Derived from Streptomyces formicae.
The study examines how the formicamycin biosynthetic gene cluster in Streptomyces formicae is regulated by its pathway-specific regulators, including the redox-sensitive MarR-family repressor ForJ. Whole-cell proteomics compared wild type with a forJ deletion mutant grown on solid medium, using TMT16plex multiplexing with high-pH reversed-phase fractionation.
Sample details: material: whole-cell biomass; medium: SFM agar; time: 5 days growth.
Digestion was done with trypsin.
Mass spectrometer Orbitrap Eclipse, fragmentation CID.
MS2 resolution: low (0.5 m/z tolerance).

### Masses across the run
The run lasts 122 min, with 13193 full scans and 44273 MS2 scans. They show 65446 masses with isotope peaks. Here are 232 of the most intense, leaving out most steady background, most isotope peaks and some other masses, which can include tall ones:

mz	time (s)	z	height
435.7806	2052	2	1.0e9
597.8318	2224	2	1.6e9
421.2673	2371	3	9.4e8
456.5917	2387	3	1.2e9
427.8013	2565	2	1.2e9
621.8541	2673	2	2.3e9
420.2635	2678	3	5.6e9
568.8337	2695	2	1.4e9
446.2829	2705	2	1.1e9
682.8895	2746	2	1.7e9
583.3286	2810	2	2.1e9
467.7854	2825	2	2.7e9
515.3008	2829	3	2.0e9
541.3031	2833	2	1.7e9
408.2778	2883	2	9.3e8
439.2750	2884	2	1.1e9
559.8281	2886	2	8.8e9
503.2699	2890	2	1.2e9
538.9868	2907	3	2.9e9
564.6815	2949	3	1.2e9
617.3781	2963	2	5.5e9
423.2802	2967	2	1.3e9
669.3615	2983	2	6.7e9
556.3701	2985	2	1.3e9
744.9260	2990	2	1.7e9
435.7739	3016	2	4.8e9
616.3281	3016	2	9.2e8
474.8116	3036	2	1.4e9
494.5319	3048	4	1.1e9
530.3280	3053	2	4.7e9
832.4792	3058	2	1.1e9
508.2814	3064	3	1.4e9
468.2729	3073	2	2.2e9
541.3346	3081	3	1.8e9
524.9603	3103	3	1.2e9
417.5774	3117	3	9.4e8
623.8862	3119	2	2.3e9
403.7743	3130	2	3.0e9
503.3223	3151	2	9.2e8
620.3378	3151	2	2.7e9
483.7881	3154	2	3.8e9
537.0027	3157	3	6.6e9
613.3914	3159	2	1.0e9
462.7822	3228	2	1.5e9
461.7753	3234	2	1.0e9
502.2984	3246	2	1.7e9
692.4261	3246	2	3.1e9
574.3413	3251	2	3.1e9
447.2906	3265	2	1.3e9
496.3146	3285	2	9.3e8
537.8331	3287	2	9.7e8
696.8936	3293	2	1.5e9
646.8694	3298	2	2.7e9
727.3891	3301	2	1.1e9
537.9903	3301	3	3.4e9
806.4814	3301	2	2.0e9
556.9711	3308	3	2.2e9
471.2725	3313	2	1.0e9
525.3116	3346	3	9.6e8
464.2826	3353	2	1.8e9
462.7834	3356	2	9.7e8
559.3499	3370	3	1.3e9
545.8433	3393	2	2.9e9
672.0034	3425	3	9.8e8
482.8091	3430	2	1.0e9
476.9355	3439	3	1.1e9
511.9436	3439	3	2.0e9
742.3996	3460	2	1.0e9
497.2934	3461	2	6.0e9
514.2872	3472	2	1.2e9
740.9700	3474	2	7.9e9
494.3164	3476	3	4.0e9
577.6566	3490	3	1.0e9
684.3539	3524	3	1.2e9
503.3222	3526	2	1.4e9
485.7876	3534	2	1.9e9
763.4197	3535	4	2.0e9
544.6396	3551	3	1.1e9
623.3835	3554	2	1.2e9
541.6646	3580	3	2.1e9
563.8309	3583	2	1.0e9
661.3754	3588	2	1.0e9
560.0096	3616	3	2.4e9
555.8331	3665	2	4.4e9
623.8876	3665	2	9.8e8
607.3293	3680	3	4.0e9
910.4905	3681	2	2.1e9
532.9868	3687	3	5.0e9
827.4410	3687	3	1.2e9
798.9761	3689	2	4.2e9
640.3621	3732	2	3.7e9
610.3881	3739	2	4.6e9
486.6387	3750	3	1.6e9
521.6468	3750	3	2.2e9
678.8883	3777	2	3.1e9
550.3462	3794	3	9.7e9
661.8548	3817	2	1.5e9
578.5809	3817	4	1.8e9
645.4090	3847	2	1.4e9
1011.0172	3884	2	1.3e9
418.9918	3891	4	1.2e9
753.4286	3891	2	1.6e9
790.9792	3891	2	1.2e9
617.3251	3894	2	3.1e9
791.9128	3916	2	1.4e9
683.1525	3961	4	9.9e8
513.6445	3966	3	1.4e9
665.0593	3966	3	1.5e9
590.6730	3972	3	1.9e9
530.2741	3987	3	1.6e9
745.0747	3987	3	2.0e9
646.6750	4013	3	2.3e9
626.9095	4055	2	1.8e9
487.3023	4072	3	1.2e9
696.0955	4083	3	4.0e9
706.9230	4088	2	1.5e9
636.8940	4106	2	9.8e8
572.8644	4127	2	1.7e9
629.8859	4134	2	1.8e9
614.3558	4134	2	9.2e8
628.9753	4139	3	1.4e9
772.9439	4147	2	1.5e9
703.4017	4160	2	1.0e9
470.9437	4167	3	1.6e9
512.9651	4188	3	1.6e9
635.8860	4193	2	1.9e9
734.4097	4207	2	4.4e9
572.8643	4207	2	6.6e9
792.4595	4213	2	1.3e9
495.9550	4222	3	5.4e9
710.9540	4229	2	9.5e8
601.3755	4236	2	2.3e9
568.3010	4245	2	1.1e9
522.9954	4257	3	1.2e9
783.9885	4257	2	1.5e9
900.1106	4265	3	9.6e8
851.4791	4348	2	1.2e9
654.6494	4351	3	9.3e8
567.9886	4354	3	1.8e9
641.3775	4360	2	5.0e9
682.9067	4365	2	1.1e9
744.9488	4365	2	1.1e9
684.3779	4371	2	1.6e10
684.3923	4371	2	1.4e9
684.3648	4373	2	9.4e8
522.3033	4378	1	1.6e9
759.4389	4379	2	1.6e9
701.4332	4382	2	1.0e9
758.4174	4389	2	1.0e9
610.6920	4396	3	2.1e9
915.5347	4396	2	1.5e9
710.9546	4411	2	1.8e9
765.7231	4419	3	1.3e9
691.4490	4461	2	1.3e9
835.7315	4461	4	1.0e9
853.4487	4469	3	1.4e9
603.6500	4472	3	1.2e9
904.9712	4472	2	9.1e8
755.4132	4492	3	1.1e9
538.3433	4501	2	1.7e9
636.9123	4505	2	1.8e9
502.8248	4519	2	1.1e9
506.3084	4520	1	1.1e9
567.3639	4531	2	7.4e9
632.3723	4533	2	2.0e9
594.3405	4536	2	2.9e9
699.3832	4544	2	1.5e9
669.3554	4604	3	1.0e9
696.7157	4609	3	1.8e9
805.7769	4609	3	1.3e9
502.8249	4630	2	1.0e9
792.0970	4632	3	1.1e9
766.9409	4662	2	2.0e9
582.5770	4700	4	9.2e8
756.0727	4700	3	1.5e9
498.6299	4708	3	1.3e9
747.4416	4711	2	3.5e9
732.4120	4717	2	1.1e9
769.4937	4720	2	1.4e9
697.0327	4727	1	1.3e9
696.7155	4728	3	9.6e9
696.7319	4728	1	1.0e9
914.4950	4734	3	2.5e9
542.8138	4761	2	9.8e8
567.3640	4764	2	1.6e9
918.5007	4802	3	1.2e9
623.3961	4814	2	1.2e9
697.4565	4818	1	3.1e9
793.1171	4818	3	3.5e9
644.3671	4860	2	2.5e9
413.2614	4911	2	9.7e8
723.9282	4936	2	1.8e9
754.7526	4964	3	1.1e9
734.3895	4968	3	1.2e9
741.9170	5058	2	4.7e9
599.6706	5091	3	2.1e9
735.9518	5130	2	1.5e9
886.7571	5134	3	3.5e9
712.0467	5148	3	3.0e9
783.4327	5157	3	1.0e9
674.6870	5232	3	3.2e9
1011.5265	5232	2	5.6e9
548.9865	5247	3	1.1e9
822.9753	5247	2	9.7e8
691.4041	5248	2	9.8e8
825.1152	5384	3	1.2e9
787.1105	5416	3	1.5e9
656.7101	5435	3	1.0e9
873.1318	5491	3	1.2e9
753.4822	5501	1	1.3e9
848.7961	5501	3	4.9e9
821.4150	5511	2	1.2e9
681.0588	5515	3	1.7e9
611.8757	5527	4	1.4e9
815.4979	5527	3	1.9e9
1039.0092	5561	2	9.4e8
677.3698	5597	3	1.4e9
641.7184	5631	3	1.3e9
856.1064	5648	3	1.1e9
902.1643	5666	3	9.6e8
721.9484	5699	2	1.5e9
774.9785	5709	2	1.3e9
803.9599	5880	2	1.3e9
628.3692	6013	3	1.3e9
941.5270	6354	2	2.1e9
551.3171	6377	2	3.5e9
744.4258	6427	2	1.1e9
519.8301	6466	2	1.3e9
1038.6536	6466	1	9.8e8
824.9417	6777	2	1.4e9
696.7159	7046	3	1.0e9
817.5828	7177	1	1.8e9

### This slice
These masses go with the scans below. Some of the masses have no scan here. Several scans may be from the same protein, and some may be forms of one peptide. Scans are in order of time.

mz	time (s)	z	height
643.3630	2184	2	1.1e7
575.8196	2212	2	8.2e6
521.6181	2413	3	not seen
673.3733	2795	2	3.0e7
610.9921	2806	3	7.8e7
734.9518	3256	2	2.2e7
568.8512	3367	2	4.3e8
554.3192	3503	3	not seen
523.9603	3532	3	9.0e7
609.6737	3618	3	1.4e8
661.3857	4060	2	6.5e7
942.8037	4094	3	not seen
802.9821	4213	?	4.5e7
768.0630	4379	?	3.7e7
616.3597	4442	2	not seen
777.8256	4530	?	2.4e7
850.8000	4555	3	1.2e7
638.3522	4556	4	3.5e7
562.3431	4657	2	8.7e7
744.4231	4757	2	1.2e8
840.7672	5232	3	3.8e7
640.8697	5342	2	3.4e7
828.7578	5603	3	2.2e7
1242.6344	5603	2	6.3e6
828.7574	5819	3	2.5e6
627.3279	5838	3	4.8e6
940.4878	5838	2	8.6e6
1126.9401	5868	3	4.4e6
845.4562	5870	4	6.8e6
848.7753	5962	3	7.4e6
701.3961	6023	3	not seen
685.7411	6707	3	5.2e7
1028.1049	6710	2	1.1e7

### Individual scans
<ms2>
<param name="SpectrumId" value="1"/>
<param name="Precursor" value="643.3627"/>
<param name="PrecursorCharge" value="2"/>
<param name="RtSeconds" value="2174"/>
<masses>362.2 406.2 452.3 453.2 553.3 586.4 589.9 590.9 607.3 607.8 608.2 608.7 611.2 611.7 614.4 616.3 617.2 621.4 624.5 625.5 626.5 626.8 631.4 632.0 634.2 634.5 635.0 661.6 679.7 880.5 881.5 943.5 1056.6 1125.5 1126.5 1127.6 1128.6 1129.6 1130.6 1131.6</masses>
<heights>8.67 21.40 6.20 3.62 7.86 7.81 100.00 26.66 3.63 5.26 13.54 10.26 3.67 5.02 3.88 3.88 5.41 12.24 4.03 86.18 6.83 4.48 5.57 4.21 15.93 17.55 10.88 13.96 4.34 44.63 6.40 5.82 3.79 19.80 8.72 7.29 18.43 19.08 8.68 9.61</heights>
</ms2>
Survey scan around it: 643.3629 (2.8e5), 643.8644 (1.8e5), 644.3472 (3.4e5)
Likeliest peptide: (tmtpro)-TPGGPASAPAR
Estimated confidence: 90%
Annotated peaks:
880.5 y10
406.2 b1
617.2 b4
943.5 b8
634.5 parent-H2O²⁺
881.5 y10 13C

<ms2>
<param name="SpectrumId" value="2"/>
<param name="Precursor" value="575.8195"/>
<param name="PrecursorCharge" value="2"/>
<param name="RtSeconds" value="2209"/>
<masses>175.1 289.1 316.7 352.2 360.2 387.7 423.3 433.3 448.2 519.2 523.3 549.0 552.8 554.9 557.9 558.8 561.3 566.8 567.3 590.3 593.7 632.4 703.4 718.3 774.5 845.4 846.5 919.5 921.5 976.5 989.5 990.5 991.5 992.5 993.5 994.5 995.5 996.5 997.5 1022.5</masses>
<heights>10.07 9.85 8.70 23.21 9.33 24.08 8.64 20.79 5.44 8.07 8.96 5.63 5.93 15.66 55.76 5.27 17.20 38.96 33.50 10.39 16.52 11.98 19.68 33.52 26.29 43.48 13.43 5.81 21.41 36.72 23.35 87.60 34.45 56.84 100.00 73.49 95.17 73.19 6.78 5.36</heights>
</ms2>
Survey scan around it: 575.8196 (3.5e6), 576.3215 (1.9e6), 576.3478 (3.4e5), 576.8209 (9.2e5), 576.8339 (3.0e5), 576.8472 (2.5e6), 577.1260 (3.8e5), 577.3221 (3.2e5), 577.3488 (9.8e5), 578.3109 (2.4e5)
Likeliest peptide: (tmtpro)-QQAAAAMR
Estimated confidence: 99%
Annotated peaks:
175.1 y1
448.2 y4
519.2 y5
590.3 y6
718.3 y7
433.3 b1
561.3 b2
632.4 b3
703.4 b4
774.5 b5
845.4 b6
976.5 b7
289.1 y2-NH3
360.2 y3-NH3 or y7²⁺
566.8 parent-H2O²⁺
846.5 b6 13C

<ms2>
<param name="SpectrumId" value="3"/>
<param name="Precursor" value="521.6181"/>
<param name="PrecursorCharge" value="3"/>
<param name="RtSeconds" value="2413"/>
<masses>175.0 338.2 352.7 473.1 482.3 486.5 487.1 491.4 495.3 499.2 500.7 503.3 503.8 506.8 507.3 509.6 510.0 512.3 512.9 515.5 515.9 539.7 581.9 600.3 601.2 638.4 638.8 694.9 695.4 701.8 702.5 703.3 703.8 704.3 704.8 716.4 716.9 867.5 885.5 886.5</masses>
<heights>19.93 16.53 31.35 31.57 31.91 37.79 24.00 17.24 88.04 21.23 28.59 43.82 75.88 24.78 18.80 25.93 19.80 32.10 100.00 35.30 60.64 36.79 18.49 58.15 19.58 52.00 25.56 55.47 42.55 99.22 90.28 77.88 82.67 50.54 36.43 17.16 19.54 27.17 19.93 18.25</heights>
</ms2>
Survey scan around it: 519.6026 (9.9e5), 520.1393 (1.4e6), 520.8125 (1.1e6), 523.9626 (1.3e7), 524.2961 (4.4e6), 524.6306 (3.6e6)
Likeliest peptide: (tmtpro)-RNEMQPGTGIR
Estimated confidence: 98%
Annotated peaks:
175.0 y1
503.3 y5
600.3 y6
352.7 b3²⁺
482.3 b5²⁺
638.4 b9²⁺
694.9 b10²⁺
515.9 parent-H2O³⁺
601.2 y6 13C

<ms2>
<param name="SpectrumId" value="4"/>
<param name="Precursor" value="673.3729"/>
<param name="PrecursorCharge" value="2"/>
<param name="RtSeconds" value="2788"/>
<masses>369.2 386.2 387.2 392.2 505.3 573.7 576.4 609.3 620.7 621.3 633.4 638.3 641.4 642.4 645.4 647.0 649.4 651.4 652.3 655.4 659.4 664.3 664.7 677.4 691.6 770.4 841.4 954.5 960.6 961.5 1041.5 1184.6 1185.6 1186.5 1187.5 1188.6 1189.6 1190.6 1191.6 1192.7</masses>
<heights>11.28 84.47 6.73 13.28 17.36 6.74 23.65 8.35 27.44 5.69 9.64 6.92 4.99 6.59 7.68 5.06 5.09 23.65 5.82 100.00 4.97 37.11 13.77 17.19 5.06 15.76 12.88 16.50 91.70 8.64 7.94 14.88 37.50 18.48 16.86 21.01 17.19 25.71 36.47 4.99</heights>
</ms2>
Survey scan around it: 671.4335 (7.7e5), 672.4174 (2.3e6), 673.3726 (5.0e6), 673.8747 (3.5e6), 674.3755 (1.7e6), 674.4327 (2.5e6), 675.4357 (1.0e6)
Likeliest peptide: (tmtpro)-SLATPGEPGGR
Estimated confidence: 99%
Annotated peaks:
386.2 y4
770.4 y8
841.4 y9
954.5 y10
392.2 b1
505.3 b2
576.4 b3
677.4 b4
960.6 b7
369.2 y4-NH3
651.4 y7-H2O
659.4 b4-H2O
649.4 a4
664.3 parent-H2O²⁺
387.2 y4 13C
961.5 b7 13C

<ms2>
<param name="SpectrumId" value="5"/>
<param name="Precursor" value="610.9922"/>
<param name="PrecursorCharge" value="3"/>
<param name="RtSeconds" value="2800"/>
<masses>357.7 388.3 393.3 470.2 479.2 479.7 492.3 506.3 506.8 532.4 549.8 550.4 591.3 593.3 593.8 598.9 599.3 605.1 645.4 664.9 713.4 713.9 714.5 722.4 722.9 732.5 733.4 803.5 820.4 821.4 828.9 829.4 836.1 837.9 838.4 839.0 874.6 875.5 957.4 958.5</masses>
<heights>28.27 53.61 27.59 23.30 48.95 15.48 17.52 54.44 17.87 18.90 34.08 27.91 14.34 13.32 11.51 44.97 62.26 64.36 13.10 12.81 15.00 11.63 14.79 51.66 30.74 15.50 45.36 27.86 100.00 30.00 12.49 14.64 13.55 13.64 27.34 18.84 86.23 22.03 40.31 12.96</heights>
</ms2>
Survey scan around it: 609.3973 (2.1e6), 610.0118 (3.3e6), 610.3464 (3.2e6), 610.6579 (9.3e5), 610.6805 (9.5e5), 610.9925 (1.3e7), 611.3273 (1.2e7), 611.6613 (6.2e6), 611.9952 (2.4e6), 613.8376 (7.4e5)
Likeliest peptide: (tmtpro)-VQLSAAHSTEDVNR
Estimated confidence: 99%
Annotated peaks:
388.3 y3
733.4 y6
820.4 y7
957.4 y8
479.2 y8²⁺
593.8 y11²⁺
532.4 b2
645.4 b3
732.5 b4
803.5 b5
874.6 b6
506.3 b7²⁺
549.8 b8²⁺
664.9 b10²⁺
722.4 b11²⁺
829.4 b13²⁺
591.3 b9-H2O²⁺
713.4 b11-H2O²⁺
605.1 parent-H2O³⁺
821.4 y7 13C
875.5 b6 13C
958.5 y8 13C

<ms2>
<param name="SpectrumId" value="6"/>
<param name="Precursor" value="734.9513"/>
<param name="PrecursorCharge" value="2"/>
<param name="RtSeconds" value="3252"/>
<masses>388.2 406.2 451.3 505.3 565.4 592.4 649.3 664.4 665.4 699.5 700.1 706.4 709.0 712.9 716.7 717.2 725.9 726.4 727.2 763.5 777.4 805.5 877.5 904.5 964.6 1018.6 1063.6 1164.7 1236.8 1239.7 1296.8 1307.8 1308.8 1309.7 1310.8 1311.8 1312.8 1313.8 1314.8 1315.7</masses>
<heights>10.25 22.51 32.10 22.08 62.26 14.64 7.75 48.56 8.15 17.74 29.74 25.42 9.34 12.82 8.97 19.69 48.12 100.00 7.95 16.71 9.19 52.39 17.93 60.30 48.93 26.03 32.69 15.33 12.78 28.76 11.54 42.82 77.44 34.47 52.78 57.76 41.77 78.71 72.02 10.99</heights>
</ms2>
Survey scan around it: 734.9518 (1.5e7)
Likeliest peptide: (tmtpro)-TVSNVVNK(tmtpro)
Estimated confidence: 99%
Annotated peaks:
451.3 y1
565.4 y2
664.4 y3
763.5 y4
877.5 y5
964.6 y6
1063.6 y7
406.2 b1
505.3 b2
592.4 b3
706.4 b4
805.5 b5
904.5 b6
1018.6 b7
777.4 a5
726.4 parent-H2O²⁺
665.4 y3 13C

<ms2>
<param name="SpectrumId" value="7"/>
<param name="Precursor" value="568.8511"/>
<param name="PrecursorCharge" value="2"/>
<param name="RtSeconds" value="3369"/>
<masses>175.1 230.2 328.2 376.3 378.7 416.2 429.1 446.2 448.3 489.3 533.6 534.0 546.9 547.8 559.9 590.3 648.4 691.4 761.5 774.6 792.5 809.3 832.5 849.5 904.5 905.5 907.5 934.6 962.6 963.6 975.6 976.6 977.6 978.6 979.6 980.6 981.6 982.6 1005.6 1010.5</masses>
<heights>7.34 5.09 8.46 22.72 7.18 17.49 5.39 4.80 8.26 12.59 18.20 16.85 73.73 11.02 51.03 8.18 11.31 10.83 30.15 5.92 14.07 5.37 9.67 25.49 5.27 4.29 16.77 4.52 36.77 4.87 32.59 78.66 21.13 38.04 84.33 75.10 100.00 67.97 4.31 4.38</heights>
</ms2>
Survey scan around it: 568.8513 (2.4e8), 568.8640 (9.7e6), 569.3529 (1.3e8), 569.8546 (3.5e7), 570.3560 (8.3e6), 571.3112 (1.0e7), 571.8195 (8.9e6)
Likeliest peptide: (tmtpro)-ALTTTGLR
Estimated confidence: 99%
Annotated peaks:
175.1 y1
446.2 y4
648.4 y6
761.5 y7
376.3 b1
489.3 b2
590.3 b3
691.4 b4
792.5 b5
849.5 b6
962.6 b7
328.2 y3-NH3
429.1 y4-NH3
774.6 b5-H2O
832.5 b6-NH3
934.6 a7
559.9 parent-H2O²⁺
963.6 b7 13C

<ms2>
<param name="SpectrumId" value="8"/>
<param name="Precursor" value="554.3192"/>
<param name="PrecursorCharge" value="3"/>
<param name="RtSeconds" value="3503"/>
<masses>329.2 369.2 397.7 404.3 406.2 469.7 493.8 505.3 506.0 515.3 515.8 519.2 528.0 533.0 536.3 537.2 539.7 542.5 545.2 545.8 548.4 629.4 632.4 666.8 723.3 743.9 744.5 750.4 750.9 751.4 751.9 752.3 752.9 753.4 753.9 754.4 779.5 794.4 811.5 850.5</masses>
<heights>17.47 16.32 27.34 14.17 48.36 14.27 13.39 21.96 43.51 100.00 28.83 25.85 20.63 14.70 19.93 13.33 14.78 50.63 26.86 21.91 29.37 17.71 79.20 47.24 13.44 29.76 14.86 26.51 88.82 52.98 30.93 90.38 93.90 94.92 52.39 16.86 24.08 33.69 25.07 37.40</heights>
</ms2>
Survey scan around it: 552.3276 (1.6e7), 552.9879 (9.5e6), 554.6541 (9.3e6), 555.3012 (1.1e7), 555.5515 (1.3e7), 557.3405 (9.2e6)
Likeliest peptide: (tmtpro)-VVEFAPQTRPGR
Estimated confidence: 99%
Annotated peaks:
329.2 y3
811.5 y7
406.2 y7²⁺
515.3 y9²⁺
629.4 y11²⁺
404.3 b1
632.4 b3
779.5 b4
850.5 b5
666.8 b9²⁺
743.9 b11²⁺
548.4 parent-H2O³⁺

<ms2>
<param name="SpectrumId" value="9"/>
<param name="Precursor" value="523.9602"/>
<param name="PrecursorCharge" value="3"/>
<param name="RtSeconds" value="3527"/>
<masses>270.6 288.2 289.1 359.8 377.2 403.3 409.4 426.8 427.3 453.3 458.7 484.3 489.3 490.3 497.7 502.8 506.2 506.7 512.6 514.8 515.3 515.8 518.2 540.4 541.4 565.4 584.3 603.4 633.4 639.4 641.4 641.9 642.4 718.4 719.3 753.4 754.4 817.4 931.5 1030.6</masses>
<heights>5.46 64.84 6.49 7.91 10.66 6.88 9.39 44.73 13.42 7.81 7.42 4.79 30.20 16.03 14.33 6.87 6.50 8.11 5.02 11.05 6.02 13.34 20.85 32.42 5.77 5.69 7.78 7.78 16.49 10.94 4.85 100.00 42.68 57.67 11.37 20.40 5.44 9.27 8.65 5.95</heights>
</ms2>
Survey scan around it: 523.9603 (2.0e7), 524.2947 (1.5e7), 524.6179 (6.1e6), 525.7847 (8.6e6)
Likeliest peptide: (tmtpro)-GQLDVNVHDLR
Estimated confidence: 99%
Annotated peaks:
288.2 y2
403.3 y3
540.4 y4
270.6 y4²⁺
639.4 y5
753.4 y6
377.2 y6²⁺
426.8 y7²⁺
484.3 y8²⁺
603.4 b3
718.4 b4
817.4 b5
409.4 b5²⁺
931.5 b6
1030.6 b7
515.8 b7²⁺
584.3 b8²⁺
641.9 b9²⁺
506.7 b7-H2O²⁺
518.2 parent-H2O³⁺
541.4 y4 13C
719.3 b4 13C
754.4 y6 13C

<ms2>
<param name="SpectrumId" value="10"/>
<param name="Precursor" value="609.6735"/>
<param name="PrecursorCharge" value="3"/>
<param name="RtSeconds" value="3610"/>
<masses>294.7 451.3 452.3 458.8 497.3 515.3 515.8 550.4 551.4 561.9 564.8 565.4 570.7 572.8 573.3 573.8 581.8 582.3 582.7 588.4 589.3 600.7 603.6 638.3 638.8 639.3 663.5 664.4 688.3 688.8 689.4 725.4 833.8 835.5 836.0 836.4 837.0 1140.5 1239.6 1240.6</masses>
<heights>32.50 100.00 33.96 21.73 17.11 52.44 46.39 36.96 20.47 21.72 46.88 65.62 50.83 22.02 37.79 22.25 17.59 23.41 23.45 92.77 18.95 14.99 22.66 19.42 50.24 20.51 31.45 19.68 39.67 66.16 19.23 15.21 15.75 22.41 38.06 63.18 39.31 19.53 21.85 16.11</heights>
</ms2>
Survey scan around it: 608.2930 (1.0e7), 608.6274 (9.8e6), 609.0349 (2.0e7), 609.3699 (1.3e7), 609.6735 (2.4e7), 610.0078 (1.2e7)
Likeliest peptide: (tmtpro)-FIC(cam)GTQEVHK(tmtpro)
Estimated confidence: 99%
Annotated peaks:
451.3 y1
588.4 y2
294.7 y2²⁺
688.3 y9²⁺
565.4 b2
725.4 b3
1140.5 b7
570.7 b7²⁺
1239.6 b8
497.3 b6-H2O²⁺
561.9 b7-H2O²⁺
603.6 parent-H2O³⁺
589.3 y2 13C
1240.6 b8 13C

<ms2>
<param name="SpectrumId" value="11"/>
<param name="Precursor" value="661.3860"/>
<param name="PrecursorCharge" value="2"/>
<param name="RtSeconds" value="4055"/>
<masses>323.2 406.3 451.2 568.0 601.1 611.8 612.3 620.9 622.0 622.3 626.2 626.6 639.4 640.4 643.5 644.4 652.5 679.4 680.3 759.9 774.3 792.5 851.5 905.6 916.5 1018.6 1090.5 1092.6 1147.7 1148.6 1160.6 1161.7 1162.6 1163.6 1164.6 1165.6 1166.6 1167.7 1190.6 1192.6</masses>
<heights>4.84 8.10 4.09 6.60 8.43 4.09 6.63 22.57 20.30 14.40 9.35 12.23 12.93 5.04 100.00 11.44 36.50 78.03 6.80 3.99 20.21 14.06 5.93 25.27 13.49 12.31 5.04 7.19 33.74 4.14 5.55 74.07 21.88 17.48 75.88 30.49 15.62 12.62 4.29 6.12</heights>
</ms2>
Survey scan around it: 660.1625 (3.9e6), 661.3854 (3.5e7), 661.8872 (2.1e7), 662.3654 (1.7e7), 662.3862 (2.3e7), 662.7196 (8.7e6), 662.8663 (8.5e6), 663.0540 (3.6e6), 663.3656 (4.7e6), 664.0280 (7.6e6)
Likeliest peptide: (tmtpro)-TGTDLLLER
Estimated confidence: 99%
Annotated peaks:
643.5 y5
916.5 y8
406.3 b1
679.4 b4
792.5 b5
905.6 b6
1018.6 b7
1147.7 b8
652.5 parent-H2O²⁺
644.4 y5 13C
680.3 b4 13C
1148.6 b8 13C

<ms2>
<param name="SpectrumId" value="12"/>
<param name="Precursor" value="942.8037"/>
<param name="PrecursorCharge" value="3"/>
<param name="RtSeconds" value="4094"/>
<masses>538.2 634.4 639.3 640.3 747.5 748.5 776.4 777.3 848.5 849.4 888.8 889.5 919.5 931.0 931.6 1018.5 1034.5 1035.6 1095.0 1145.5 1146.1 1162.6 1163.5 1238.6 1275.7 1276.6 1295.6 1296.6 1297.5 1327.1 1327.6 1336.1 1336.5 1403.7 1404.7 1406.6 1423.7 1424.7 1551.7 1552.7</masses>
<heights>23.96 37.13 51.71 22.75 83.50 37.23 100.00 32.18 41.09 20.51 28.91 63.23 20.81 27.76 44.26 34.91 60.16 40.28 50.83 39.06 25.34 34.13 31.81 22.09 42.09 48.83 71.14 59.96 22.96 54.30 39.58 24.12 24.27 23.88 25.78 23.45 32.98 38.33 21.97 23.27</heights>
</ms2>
Likeliest peptide: (tmtpro)-NTNITADQLQQGGYEIHTTFDR
Estimated confidence: 99%
Annotated peaks:
538.2 y4
639.3 y5
776.4 y6
889.5 y7
1018.5 y8
1238.6 y10
1295.6 y11
1423.7 y12
1551.7 y13
634.4 b3
747.5 b4
848.5 b5
919.5 b6
1034.5 b7
1162.6 b8
1275.7 b9
1403.7 b10
1095.0 b17²⁺
1327.1 b21²⁺
1406.6 y12-NH3
640.3 y5 13C
748.5 b4 13C
777.3 y6 13C
849.4 b5 13C
1035.6 b7 13C
1296.6 y11 13C
1404.7 b10 13C
1552.7 y13 13C

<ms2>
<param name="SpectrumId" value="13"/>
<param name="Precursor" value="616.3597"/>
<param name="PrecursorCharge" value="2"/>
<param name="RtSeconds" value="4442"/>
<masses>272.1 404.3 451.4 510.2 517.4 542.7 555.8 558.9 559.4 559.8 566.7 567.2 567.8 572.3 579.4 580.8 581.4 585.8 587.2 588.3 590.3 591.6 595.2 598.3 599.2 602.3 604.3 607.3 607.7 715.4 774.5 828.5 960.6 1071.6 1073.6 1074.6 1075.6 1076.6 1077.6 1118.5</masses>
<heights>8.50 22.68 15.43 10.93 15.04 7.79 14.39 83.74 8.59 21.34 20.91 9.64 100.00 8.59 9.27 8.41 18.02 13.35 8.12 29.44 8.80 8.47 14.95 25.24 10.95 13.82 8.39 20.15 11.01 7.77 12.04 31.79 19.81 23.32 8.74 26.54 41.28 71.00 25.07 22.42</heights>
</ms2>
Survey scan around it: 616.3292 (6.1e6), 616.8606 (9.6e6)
Likeliest peptide: (tmtpro)-VLAWGERP
Estimated confidence: 99%
Annotated peaks:
272.1 y2
715.4 y6
828.5 y7
404.3 b1
517.4 b2
588.3 b3
774.5 b4
960.6 b6
558.9 b7²⁺
607.3 parent-H2O²⁺

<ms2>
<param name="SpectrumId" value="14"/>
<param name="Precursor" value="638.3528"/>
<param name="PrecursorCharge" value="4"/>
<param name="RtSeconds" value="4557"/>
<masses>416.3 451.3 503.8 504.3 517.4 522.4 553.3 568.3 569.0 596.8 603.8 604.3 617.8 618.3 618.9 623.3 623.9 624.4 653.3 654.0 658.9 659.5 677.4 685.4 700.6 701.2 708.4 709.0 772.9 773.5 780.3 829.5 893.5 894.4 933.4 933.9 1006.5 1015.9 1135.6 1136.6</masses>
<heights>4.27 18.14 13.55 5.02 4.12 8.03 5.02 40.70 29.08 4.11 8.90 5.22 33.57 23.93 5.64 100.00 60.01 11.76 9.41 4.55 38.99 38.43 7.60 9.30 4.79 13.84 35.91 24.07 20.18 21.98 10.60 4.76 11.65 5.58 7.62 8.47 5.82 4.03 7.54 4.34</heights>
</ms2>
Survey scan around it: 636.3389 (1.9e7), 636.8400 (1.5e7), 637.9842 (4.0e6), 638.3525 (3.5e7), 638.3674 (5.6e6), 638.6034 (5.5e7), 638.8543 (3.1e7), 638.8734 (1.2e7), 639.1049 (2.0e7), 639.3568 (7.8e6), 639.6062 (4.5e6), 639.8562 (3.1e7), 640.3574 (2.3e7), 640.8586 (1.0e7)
Likeliest peptide: EVHDEAVLLEVAPGVHAVYAK(tmtpro)
Estimated confidence: 99%
Annotated peaks:
451.3 y1
522.4 y2
685.4 y3
658.9 y10²⁺
708.4 y11²⁺
772.9 y12²⁺
829.5 y13²⁺
893.5 b8
1006.5 b9
503.8 b9²⁺
1135.6 b10
568.3 b10²⁺
617.8 b11²⁺
933.9 b18²⁺
653.3 b12²⁺ or a6
780.3 b15²⁺ or b7
894.4 b8 13C
1136.6 b10 13C

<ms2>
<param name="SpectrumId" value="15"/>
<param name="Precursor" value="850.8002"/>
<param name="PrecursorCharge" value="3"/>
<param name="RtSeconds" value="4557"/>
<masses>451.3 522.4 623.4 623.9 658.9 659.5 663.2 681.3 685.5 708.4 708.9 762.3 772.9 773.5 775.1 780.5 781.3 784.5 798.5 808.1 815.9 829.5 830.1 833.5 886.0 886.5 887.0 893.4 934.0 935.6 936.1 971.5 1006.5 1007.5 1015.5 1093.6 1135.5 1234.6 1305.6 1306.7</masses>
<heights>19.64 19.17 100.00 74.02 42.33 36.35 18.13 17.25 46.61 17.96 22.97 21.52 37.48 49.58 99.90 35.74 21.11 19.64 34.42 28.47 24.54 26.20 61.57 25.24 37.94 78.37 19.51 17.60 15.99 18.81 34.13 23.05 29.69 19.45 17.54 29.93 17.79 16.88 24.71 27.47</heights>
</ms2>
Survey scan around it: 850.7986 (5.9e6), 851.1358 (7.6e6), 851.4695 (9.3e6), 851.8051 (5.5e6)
Same neutral mass as scan 14, in a different charge state and at about the same time. Shared peaks include that scan's b10, b18²⁺, y1, y2, y3, y10²⁺, y12²⁺ and y13²⁺.
Likeliest peptide: EVHDEAVLLEVAPGVHAVYAK(tmtpro)
Estimated confidence: 99%
Annotated peaks:
451.3 y1
522.4 y2
685.5 y3
784.5 y4
623.4 y9²⁺
658.9 y10²⁺
708.9 y11²⁺
772.9 y12²⁺
829.5 y13²⁺
886.5 y14²⁺
936.1 y15²⁺
971.5 y16²⁺
1093.6 y18²⁺
775.1 y19³⁺
808.1 y20³⁺
681.3 b6
893.4 b8
1006.5 b9
1135.5 b10
1234.6 b11
1305.6 b12
934.0 b18²⁺
1015.5 b19²⁺
663.2 b6-H2O
762.3 b7-H2O
1007.5 b9 13C

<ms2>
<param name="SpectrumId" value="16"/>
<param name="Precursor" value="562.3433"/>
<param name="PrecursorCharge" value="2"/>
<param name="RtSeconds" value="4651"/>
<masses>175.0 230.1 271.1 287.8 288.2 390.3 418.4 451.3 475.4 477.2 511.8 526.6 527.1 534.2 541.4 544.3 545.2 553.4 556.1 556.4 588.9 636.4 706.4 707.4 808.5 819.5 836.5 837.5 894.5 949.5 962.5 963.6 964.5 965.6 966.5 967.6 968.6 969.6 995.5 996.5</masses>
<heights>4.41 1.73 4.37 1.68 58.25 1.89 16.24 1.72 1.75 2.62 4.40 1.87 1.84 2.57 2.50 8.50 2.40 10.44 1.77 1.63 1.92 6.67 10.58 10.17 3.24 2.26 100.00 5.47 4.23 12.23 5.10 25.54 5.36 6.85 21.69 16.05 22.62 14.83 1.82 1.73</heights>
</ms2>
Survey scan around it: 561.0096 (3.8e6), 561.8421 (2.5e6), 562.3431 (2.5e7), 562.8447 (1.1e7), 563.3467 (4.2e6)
Likeliest peptide: (tmtpro)-LFAAELR
Estimated confidence: 95%
Annotated peaks:
175.0 y1
288.2 y2
706.4 y6
418.4 b1
636.4 b3
836.5 b5
949.5 b6
541.4 y5-H2O
819.5 b5-NH3
390.3 a1
808.5 a5
553.4 parent-H2O²⁺
837.5 b5 13C

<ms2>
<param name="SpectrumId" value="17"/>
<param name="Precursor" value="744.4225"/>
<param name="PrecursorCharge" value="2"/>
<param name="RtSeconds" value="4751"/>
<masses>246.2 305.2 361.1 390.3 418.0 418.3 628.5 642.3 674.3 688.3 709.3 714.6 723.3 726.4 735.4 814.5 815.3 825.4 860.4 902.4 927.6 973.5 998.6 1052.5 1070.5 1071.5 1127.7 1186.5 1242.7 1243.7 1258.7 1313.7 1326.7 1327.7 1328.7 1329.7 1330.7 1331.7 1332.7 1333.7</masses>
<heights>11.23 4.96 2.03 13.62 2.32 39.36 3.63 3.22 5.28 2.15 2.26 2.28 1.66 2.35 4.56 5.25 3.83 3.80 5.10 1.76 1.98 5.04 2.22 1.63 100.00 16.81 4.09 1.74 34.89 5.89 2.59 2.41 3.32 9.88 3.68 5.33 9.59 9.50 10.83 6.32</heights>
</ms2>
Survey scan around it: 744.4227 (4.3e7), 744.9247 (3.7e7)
Likeliest peptide: (tmtpro)-IPLGELAEDAR
Estimated confidence: 99%
Annotated peaks:
246.2 y2
361.1 y3
674.3 y6
860.4 y8
973.5 y9
1070.5 y10
418.3 b1
628.5 b3
814.5 b5
927.6 b6
998.6 b7
1127.7 b8
1242.7 b9
1313.7 b10
1052.5 y10-H2O
390.3 a1
735.4 parent-H2O²⁺
1071.5 y10 13C
1243.7 b9 13C

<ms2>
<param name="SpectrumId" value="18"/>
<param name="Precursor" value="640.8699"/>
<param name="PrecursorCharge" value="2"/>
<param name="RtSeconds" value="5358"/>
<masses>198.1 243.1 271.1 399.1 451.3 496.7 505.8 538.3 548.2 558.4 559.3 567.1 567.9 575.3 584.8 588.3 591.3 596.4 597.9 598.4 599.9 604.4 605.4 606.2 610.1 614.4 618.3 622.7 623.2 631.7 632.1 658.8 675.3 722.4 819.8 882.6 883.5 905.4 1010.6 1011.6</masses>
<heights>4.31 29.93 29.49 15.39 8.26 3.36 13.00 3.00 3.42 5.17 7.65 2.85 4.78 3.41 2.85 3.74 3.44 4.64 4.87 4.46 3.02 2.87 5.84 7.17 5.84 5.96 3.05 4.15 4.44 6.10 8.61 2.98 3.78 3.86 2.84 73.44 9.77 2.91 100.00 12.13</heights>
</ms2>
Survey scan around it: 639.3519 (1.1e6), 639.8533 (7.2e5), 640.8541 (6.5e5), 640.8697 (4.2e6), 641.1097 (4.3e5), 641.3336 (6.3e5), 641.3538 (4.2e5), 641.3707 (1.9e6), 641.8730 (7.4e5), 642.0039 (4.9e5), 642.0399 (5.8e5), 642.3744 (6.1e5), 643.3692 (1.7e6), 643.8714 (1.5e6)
Likeliest peptide: no peptide assigned

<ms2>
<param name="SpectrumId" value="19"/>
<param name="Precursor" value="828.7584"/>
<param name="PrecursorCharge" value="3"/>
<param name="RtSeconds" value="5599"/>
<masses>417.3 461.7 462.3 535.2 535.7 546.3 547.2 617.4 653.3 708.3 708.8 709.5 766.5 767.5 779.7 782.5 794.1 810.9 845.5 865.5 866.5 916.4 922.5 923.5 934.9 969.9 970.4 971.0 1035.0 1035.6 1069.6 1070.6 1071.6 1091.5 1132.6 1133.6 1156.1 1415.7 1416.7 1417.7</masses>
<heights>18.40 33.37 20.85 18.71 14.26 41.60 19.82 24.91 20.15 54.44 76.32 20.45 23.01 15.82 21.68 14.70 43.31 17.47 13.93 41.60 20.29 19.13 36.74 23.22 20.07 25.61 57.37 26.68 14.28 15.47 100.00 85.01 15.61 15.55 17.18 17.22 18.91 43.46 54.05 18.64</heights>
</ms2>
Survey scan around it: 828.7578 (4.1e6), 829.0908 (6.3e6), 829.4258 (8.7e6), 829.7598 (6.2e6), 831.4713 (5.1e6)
Likeliest peptide: (tmtpro)-SNFIVGFPGESEADLAELER
Estimated confidence: 99%
Annotated peaks:
417.3 y3
546.3 y4
617.4 y5
845.5 y7
916.4 y8
1132.6 y10
1415.7 y13
708.3 y13²⁺
653.3 b3
766.5 b4
865.5 b5
922.5 b6
1069.6 b7
934.9 b15²⁺
970.4 b16²⁺
1035.0 b17²⁺
1091.5 b18²⁺
1156.1 b19²⁺
547.2 y4 13C
866.5 b5 13C
923.5 b6 13C
1070.6 b7 13C

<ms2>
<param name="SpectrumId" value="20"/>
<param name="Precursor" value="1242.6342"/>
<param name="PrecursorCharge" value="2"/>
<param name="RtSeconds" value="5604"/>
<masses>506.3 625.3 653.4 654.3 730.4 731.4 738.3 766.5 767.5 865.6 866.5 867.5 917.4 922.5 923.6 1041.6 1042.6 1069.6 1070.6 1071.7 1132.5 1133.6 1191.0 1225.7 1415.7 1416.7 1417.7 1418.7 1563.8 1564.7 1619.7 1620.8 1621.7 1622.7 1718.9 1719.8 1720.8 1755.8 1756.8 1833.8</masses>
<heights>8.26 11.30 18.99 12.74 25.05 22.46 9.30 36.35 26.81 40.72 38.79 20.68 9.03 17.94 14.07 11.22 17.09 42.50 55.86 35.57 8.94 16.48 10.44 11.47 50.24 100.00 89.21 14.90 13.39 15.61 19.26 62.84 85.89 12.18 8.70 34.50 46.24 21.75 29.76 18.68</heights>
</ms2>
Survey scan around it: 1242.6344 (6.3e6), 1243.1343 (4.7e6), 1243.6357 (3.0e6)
Same neutral mass as scan 19, in a different charge state and at about the same time. Shared peaks include that scan's b3, b4, b5, b6, b7, y10 and y13.
Likeliest peptide: (tmtpro)-SNFIVGFPGESEADLAELER
Estimated confidence: 90%
Annotated peaks:
730.4 y6
1132.5 y10
1415.7 y13
1619.7 y15
1718.9 y16
506.3 b2
653.4 b3
766.5 b4
865.6 b5
922.5 b6
1069.6 b7
1621.7 b13-H2O
625.3 a3
1041.6 a7
1622.7 b13-H2O 13C

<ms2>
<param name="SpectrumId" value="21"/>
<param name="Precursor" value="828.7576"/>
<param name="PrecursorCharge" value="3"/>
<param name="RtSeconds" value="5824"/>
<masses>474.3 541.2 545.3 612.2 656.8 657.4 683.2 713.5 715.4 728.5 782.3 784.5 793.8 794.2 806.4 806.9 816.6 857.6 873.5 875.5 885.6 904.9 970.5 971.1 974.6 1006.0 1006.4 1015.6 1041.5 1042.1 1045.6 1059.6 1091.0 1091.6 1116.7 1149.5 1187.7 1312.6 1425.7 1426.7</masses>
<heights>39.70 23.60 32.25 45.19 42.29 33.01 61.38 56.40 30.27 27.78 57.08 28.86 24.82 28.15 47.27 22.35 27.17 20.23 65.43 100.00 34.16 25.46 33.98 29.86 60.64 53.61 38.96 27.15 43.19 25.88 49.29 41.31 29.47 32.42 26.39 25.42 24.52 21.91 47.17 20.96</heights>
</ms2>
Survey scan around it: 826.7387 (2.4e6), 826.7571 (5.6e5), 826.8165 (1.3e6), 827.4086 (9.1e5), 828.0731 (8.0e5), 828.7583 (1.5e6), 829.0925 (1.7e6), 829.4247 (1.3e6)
Likeliest peptide: (tmtpro)-GLSLEDDDYLWGTGLAAVER
Estimated confidence: 90%
Annotated peaks:
474.3 y4
545.3 y5
715.4 y7
816.6 y8
873.5 y9
1059.6 y10
1149.5 b8
1312.6 b9
1425.7 b10
713.5 b10²⁺
806.4 b11²⁺
885.6 b13²⁺
970.5 b15²⁺
1006.4 b16²⁺
1041.5 b17²⁺
1091.0 b18²⁺
657.4 b4-H2O
1426.7 b10 13C

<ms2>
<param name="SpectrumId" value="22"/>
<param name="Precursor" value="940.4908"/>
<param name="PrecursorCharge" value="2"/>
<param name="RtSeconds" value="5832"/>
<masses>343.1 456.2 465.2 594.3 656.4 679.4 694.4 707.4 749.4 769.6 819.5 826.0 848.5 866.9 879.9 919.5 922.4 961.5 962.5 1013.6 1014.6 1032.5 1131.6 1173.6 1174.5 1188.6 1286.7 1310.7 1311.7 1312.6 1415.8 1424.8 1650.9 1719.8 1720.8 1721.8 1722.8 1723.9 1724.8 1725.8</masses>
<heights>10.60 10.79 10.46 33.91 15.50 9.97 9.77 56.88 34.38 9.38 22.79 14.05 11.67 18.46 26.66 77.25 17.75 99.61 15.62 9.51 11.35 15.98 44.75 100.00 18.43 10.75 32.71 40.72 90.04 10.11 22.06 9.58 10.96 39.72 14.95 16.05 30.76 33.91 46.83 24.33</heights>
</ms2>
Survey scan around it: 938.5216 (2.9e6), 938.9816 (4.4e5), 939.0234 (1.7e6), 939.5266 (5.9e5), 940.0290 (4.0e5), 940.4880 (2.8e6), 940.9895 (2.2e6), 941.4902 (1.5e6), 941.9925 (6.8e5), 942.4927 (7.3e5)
Likeliest peptide: (tmtpro)-C(cam)ELPDLVGPFSWR
Estimated confidence: 99%
Annotated peaks:
749.4 y6
848.5 y7
961.5 y8
1173.6 y10
1286.7 y11
1415.8 y12
465.2 b1
594.3 b2
707.4 b3
919.5 b5
1032.5 b6
1131.6 b7
1188.6 b8
343.1 y2-H2O
1014.6 b6-H2O
679.4 a3
962.5 y8 13C
1174.5 y10 13C

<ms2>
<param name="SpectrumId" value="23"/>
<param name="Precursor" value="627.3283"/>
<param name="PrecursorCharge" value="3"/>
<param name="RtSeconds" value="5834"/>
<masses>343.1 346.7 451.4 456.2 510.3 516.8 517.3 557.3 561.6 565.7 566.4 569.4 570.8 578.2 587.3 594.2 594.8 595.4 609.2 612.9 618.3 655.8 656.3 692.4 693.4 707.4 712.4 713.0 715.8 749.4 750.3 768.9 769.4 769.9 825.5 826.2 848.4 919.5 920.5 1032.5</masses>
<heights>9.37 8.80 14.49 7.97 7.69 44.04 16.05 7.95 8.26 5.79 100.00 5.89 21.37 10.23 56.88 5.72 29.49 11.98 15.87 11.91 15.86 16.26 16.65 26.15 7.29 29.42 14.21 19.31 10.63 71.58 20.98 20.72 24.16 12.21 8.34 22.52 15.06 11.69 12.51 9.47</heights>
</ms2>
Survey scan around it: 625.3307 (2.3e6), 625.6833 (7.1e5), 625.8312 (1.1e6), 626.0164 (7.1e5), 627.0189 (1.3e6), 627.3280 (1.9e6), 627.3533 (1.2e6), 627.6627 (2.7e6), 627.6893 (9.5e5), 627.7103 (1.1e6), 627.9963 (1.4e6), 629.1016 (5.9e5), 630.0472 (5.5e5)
The same neutral mass as scan 22, in a different charge state and at about the same time. The peaks in common include scan 22's b2, b3, b5, b6, y6 and y7.
Likeliest peptide: (tmtpro)-C(cam)ELPDLVGPFSWR
Estimated confidence: 99%
Annotated peaks:
595.4 y4
692.4 y5
346.7 y5²⁺
749.4 y6
848.4 y7
587.3 y10²⁺
594.2 b2
707.4 b3
919.5 b5
1032.5 b6
516.8 b6²⁺
566.4 b7²⁺
594.8 b8²⁺
557.3 b7-H2O²⁺
578.2 y4-NH3 or y10-H2O²⁺
693.4 y5 13C
750.3 y6 13C

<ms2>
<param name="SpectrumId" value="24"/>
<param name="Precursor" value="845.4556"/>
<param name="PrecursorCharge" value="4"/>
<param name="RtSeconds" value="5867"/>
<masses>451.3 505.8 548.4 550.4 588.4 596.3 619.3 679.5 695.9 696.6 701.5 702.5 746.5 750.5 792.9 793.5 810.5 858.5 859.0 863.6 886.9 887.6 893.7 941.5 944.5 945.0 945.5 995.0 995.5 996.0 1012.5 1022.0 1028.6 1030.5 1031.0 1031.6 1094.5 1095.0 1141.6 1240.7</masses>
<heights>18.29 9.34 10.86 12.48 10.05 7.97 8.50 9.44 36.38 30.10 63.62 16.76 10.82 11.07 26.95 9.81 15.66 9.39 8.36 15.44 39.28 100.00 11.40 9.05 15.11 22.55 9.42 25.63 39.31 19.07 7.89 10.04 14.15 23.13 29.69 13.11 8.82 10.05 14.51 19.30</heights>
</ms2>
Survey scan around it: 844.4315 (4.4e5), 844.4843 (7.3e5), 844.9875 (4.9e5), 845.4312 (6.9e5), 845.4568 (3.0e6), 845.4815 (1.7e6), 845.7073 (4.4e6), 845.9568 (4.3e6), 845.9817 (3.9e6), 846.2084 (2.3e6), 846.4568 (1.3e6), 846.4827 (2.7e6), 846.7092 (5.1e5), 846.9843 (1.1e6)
Likeliest peptide: (tmtpro)-AVLLPTEYQATDGPLPVLLDPYGGPHGQR
Estimated confidence: 90%
Annotated peaks:
858.5 y16²⁺
886.9 y17²⁺
945.0 y18²⁺
995.5 y19²⁺
1031.0 y20²⁺
1095.0 y21²⁺
1240.7 y23²⁺
893.7 y25³⁺
588.4 b3
701.5 b4
1028.6 b7
596.3 b8²⁺
695.9 b10²⁺
702.5 b4 13C

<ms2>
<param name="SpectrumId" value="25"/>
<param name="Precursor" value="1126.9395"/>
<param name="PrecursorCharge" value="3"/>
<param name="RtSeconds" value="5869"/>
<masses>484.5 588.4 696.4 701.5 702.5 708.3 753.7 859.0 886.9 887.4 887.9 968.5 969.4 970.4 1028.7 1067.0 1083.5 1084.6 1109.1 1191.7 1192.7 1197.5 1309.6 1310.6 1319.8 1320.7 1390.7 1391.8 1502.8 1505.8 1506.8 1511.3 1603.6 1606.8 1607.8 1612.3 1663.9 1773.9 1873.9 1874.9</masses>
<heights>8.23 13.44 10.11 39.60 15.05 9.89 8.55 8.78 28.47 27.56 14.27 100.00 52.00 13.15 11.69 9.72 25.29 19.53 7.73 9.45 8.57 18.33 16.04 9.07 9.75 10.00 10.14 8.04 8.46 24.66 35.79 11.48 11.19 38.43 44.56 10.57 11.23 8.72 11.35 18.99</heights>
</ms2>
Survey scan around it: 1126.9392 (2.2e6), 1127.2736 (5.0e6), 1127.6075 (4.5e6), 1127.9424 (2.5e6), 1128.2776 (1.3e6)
The same neutral mass as scan 24, at another charge and at about the same time. Recurring here: scan 24's b3, b4, b7 and y17²⁺.
Likeliest peptide: (tmtpro)-AVLLPTEYQATDGPLPVLLDPYGGPHGQR
Estimated confidence: 90%
Annotated peaks:
708.3 y7
968.5 y9
1083.5 y10
1309.6 y12
1505.8 y14
753.7 y14²⁺
886.9 y17²⁺
588.4 b3
701.5 b4
1028.7 b7
1191.7 b8
1319.8 b9
1606.8 b12
1663.9 b13
1873.9 b15
1390.7 b10 or y13-H2O
702.5 b4 13C
969.4 y9 13C
1084.6 y10 13C
1192.7 b8 13C
1310.6 y12 13C
1320.7 b9 13C
1607.8 b12 13C

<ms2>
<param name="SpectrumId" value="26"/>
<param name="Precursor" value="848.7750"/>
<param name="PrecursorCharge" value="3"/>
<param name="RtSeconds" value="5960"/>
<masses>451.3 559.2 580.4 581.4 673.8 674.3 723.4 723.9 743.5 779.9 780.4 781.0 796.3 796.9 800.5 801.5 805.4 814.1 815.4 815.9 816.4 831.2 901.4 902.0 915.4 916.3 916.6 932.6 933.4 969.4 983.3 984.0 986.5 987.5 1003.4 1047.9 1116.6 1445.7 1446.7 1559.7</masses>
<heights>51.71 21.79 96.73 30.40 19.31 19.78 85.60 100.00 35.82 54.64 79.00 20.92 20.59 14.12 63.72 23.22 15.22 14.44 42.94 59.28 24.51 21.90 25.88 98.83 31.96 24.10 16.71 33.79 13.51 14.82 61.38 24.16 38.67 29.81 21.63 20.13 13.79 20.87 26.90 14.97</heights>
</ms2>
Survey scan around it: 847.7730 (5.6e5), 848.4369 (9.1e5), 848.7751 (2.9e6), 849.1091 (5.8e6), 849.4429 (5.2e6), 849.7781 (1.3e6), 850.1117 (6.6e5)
Likeliest peptide: (tmtpro)-TDPWGAALDDVLADGYEK(tmtpro)
Estimated confidence: 99%
Annotated peaks:
451.3 y1
580.4 y2
743.5 y3
800.5 y4
915.4 y5
986.5 y6
932.6 b6
1116.6 b8
674.3 b10²⁺
1445.7 b11
723.9 b11²⁺
779.9 b12²⁺
815.9 b13²⁺
901.4 b15²⁺
983.3 b16²⁺
1047.9 b17²⁺
1003.4 b7 or y16-H2O²⁺
581.4 y2 13C
801.5 y4 13C
916.3 y5 13C
933.4 b6 13C
987.5 y6 13C

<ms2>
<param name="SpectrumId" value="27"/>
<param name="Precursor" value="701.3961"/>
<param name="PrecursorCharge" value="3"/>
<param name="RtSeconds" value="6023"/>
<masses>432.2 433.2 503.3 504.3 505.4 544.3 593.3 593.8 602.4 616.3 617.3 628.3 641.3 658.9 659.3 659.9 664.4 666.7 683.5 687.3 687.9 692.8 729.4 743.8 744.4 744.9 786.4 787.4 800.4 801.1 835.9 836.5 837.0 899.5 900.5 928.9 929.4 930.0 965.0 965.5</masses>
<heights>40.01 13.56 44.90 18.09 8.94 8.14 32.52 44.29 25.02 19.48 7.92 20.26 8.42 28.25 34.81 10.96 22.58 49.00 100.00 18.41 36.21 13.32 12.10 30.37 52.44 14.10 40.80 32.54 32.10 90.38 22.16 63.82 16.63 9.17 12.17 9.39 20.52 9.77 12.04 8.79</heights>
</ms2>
Likeliest peptide: (tmtpro)-LSPAQSESVLGLLADAAR
Estimated confidence: 99%
Annotated peaks:
432.2 y4
503.3 y5
616.3 y6
729.4 y7
786.4 y8
899.5 y9
602.4 b3
659.3 b10²⁺
687.9 b11²⁺
744.4 b12²⁺
800.4 b13²⁺
836.5 b14²⁺
928.9 b16²⁺
965.0 b17²⁺
593.3 b9-H2O²⁺
433.2 y4 13C
504.3 y5 13C
617.3 y6 13C

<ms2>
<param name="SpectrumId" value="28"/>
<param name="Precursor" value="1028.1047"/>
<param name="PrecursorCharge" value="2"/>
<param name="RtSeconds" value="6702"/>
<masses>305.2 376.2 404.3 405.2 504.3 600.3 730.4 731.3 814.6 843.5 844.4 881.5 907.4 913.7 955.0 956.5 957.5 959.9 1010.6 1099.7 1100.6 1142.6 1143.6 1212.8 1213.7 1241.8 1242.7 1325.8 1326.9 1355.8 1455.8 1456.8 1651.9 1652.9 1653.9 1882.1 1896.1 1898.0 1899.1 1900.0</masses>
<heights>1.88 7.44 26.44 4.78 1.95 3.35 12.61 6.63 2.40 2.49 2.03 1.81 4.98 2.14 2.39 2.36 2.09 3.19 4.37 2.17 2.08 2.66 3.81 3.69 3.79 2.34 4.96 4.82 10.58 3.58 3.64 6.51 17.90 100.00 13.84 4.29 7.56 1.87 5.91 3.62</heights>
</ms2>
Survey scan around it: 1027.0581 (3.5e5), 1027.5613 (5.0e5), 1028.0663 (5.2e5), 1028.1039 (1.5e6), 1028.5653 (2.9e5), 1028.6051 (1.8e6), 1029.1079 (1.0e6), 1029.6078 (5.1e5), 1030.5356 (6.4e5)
Likeliest peptide: (tmtpro)-VPVTIVDALLPELTDR
Estimated confidence: 99%
Annotated peaks:
504.3 y4
730.4 y6
843.5 y7
956.5 y8
1142.6 y10
1241.8 y11
1455.8 y13
1651.9 y15
404.3 b1
600.3 b3
814.6 b5
913.7 b6
1099.7 b8
1212.8 b9
1325.8 b10
376.2 a1
405.2 b1 13C
731.3 y6 13C

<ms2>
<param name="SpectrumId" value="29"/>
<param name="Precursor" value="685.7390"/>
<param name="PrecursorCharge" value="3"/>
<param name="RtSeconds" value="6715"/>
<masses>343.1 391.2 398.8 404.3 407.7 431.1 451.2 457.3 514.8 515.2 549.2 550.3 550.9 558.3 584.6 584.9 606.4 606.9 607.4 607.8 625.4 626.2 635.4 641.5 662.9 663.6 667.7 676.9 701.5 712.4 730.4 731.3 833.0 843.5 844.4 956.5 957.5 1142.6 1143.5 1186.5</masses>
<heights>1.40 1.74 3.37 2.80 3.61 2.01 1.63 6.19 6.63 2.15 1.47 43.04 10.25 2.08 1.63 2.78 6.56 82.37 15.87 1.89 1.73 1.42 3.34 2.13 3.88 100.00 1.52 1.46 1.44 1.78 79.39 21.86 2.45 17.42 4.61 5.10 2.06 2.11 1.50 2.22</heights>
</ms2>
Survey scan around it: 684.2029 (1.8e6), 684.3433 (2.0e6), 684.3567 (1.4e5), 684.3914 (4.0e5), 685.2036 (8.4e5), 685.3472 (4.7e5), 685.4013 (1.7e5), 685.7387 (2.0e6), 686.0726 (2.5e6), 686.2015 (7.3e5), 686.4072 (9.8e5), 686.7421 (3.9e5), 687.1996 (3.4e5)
The same neutral mass as scan 28, in a different charge state and at about the same time. The peaks in common include that scan's b1, y6, y7, y8 and y10.
Likeliest peptide: (tmtpro)-VPVTIVDALLPELTDR
Estimated confidence: 99%
Annotated peaks:
391.2 y3
730.4 y6
843.5 y7
956.5 y8
1142.6 y10
404.3 b1
407.7 b5²⁺
550.3 b8²⁺
606.9 b9²⁺
663.6 b10²⁺
833.0 b13²⁺
731.3 y6 13C
844.4 y7 13C
957.5 y8 13C
1143.5 y10 13C

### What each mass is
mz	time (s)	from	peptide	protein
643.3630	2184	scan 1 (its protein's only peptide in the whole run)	(tmtpro)-TPGGPASAPAR	Uncharacterized protein (A0A291Q3F3) (rests on one peptide)
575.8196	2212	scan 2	(tmtpro)-QQAAAAMR	Preprotein translocase subunit YajC (A0A291Q3N5)
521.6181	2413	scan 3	(tmtpro)-RNEMQPGTGIR	Preprotein translocase subunit YajC (A0A291Q3N5)
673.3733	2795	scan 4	(tmtpro)-SLATPGEPGGR	Transcriptional regulator (A0A291QL18)
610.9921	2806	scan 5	(tmtpro)-VQLSAAHSTEDVNR	kbl
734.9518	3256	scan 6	(tmtpro)-TVSNVVNK(tmtpro)	Transcriptional regulator (A0A291QL18)
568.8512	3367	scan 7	(tmtpro)-ALTTTGLR	mshD
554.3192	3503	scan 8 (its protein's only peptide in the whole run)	(tmtpro)-VVEFAPQTRPGR	Glycerol dehydrogenase (A0A291QKV7) (rests on one peptide)
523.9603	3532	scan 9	(tmtpro)-GQLDVNVHDLR	trmD
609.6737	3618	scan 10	(tmtpro)-FIC(cam)GTQEVHK(tmtpro)	kbl
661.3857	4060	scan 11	(tmtpro)-TGTDLLLER	Uncharacterized protein (A0A291QEH9)
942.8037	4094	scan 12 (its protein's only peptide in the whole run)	(tmtpro)-NTNITADQLQQGGYEIHTTFDR	Multimodular transpeptidase-transglycosylase (A0A291QB82) (rests on one peptide)
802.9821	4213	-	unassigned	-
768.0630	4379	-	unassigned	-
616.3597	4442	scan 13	(tmtpro)-VLAWGERP	Putative peptidase (A0A291QFF3)
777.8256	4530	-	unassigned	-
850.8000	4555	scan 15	EVHDEAVLLEVAPGVHAVYAK(tmtpro)	Preprotein translocase subunit YajC (A0A291Q3N5)
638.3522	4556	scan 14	EVHDEAVLLEVAPGVHAVYAK(tmtpro)	Preprotein translocase subunit YajC (A0A291Q3N5)
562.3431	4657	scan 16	(tmtpro)-LFAAELR	Putative peptidase (A0A291QFF3)
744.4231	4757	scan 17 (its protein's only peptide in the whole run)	(tmtpro)-IPLGELAEDAR	AC2 (Proteasome assembly chaperone) family (A0A291Q420) (rests on one peptide)
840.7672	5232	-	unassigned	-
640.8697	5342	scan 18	unassigned	-
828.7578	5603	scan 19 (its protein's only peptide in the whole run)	(tmtpro)-SNFIVGFPGESEADLAELER	rimO (rests on one peptide)
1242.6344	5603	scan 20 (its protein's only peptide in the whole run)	(tmtpro)-SNFIVGFPGESEADLAELER	rimO (rests on one peptide)
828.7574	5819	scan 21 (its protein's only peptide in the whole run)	(tmtpro)-GLSLEDDDYLWGTGLAAVER	Uncharacterized protein (A0A291QJ28) (rests on one peptide)
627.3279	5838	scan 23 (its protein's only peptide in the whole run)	(tmtpro)-C(cam)ELPDLVGPFSWR	Uncharacterized protein (A0A291QHV7) (rests on one peptide)
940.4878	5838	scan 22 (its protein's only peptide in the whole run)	(tmtpro)-C(cam)ELPDLVGPFSWR	Uncharacterized protein (A0A291QHV7) (rests on one peptide)
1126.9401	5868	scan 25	(tmtpro)-AVLLPTEYQATDGPLPVLLDPYGGPHGQR	Putative peptidase (A0A291QFF3)
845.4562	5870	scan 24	(tmtpro)-AVLLPTEYQATDGPLPVLLDPYGGPHGQR	Putative peptidase (A0A291QFF3)
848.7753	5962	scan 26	(tmtpro)-TDPWGAALDDVLADGYEK(tmtpro)	trmD
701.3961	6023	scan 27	(tmtpro)-LSPAQSESVLGLLADAAR	mshD
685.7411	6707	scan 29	(tmtpro)-VPVTIVDALLPELTDR	Uncharacterized protein (A0A291QEH9)
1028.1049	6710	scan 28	(tmtpro)-VPVTIVDALLPELTDR	Uncharacterized protein (A0A291QEH9)

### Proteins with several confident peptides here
- Scans 2, 3, 14 and 15: 3 peptides of Preprotein translocase subunit YajC (KY5_1301c, A0A291Q3N5). These scans cover residues 27-44 and 55-75 of its 153 residues.
- Scans 4 and 6: 2 peptides of Transcriptional regulator (KY5_7373c, A0A291QL18). These scans cover residues 18-25 and 309-319 of its 337 residues.
- Scans 5 and 10: 2 peptides of 2-amino-3-ketobutyrate coenzyme A ligase (kbl, A0A291QKF1). These scans cover residues 84-93 and 372-385 of its 399 residues.
- Scans 7 and 27: 2 peptides of Mycothiol acetyltransferase (mshD, A0A291QAJ3). These scans cover residues 25-42 and 262-269 of its 312 residues.
- Scans 9 and 26: 2 peptides of tRNA (guanine-N(1)-)-methyltransferase (trmD, A0A291QH08). These scans cover residues 28-38 and 63-80 of its 273 residues.
- Scans 11, 28 and 29: 2 peptides of Uncharacterized protein (KY5_4994c, A0A291QEH9). These scans cover residues 326-334 and 344-359 of its 460 residues.
- Scans 13, 16, 24 and 25: 3 peptides of Putative peptidase (KY5_5229c, A0A291QFF3). These scans cover residues 129-135, 360-367 and 485-513 of its 727 residues.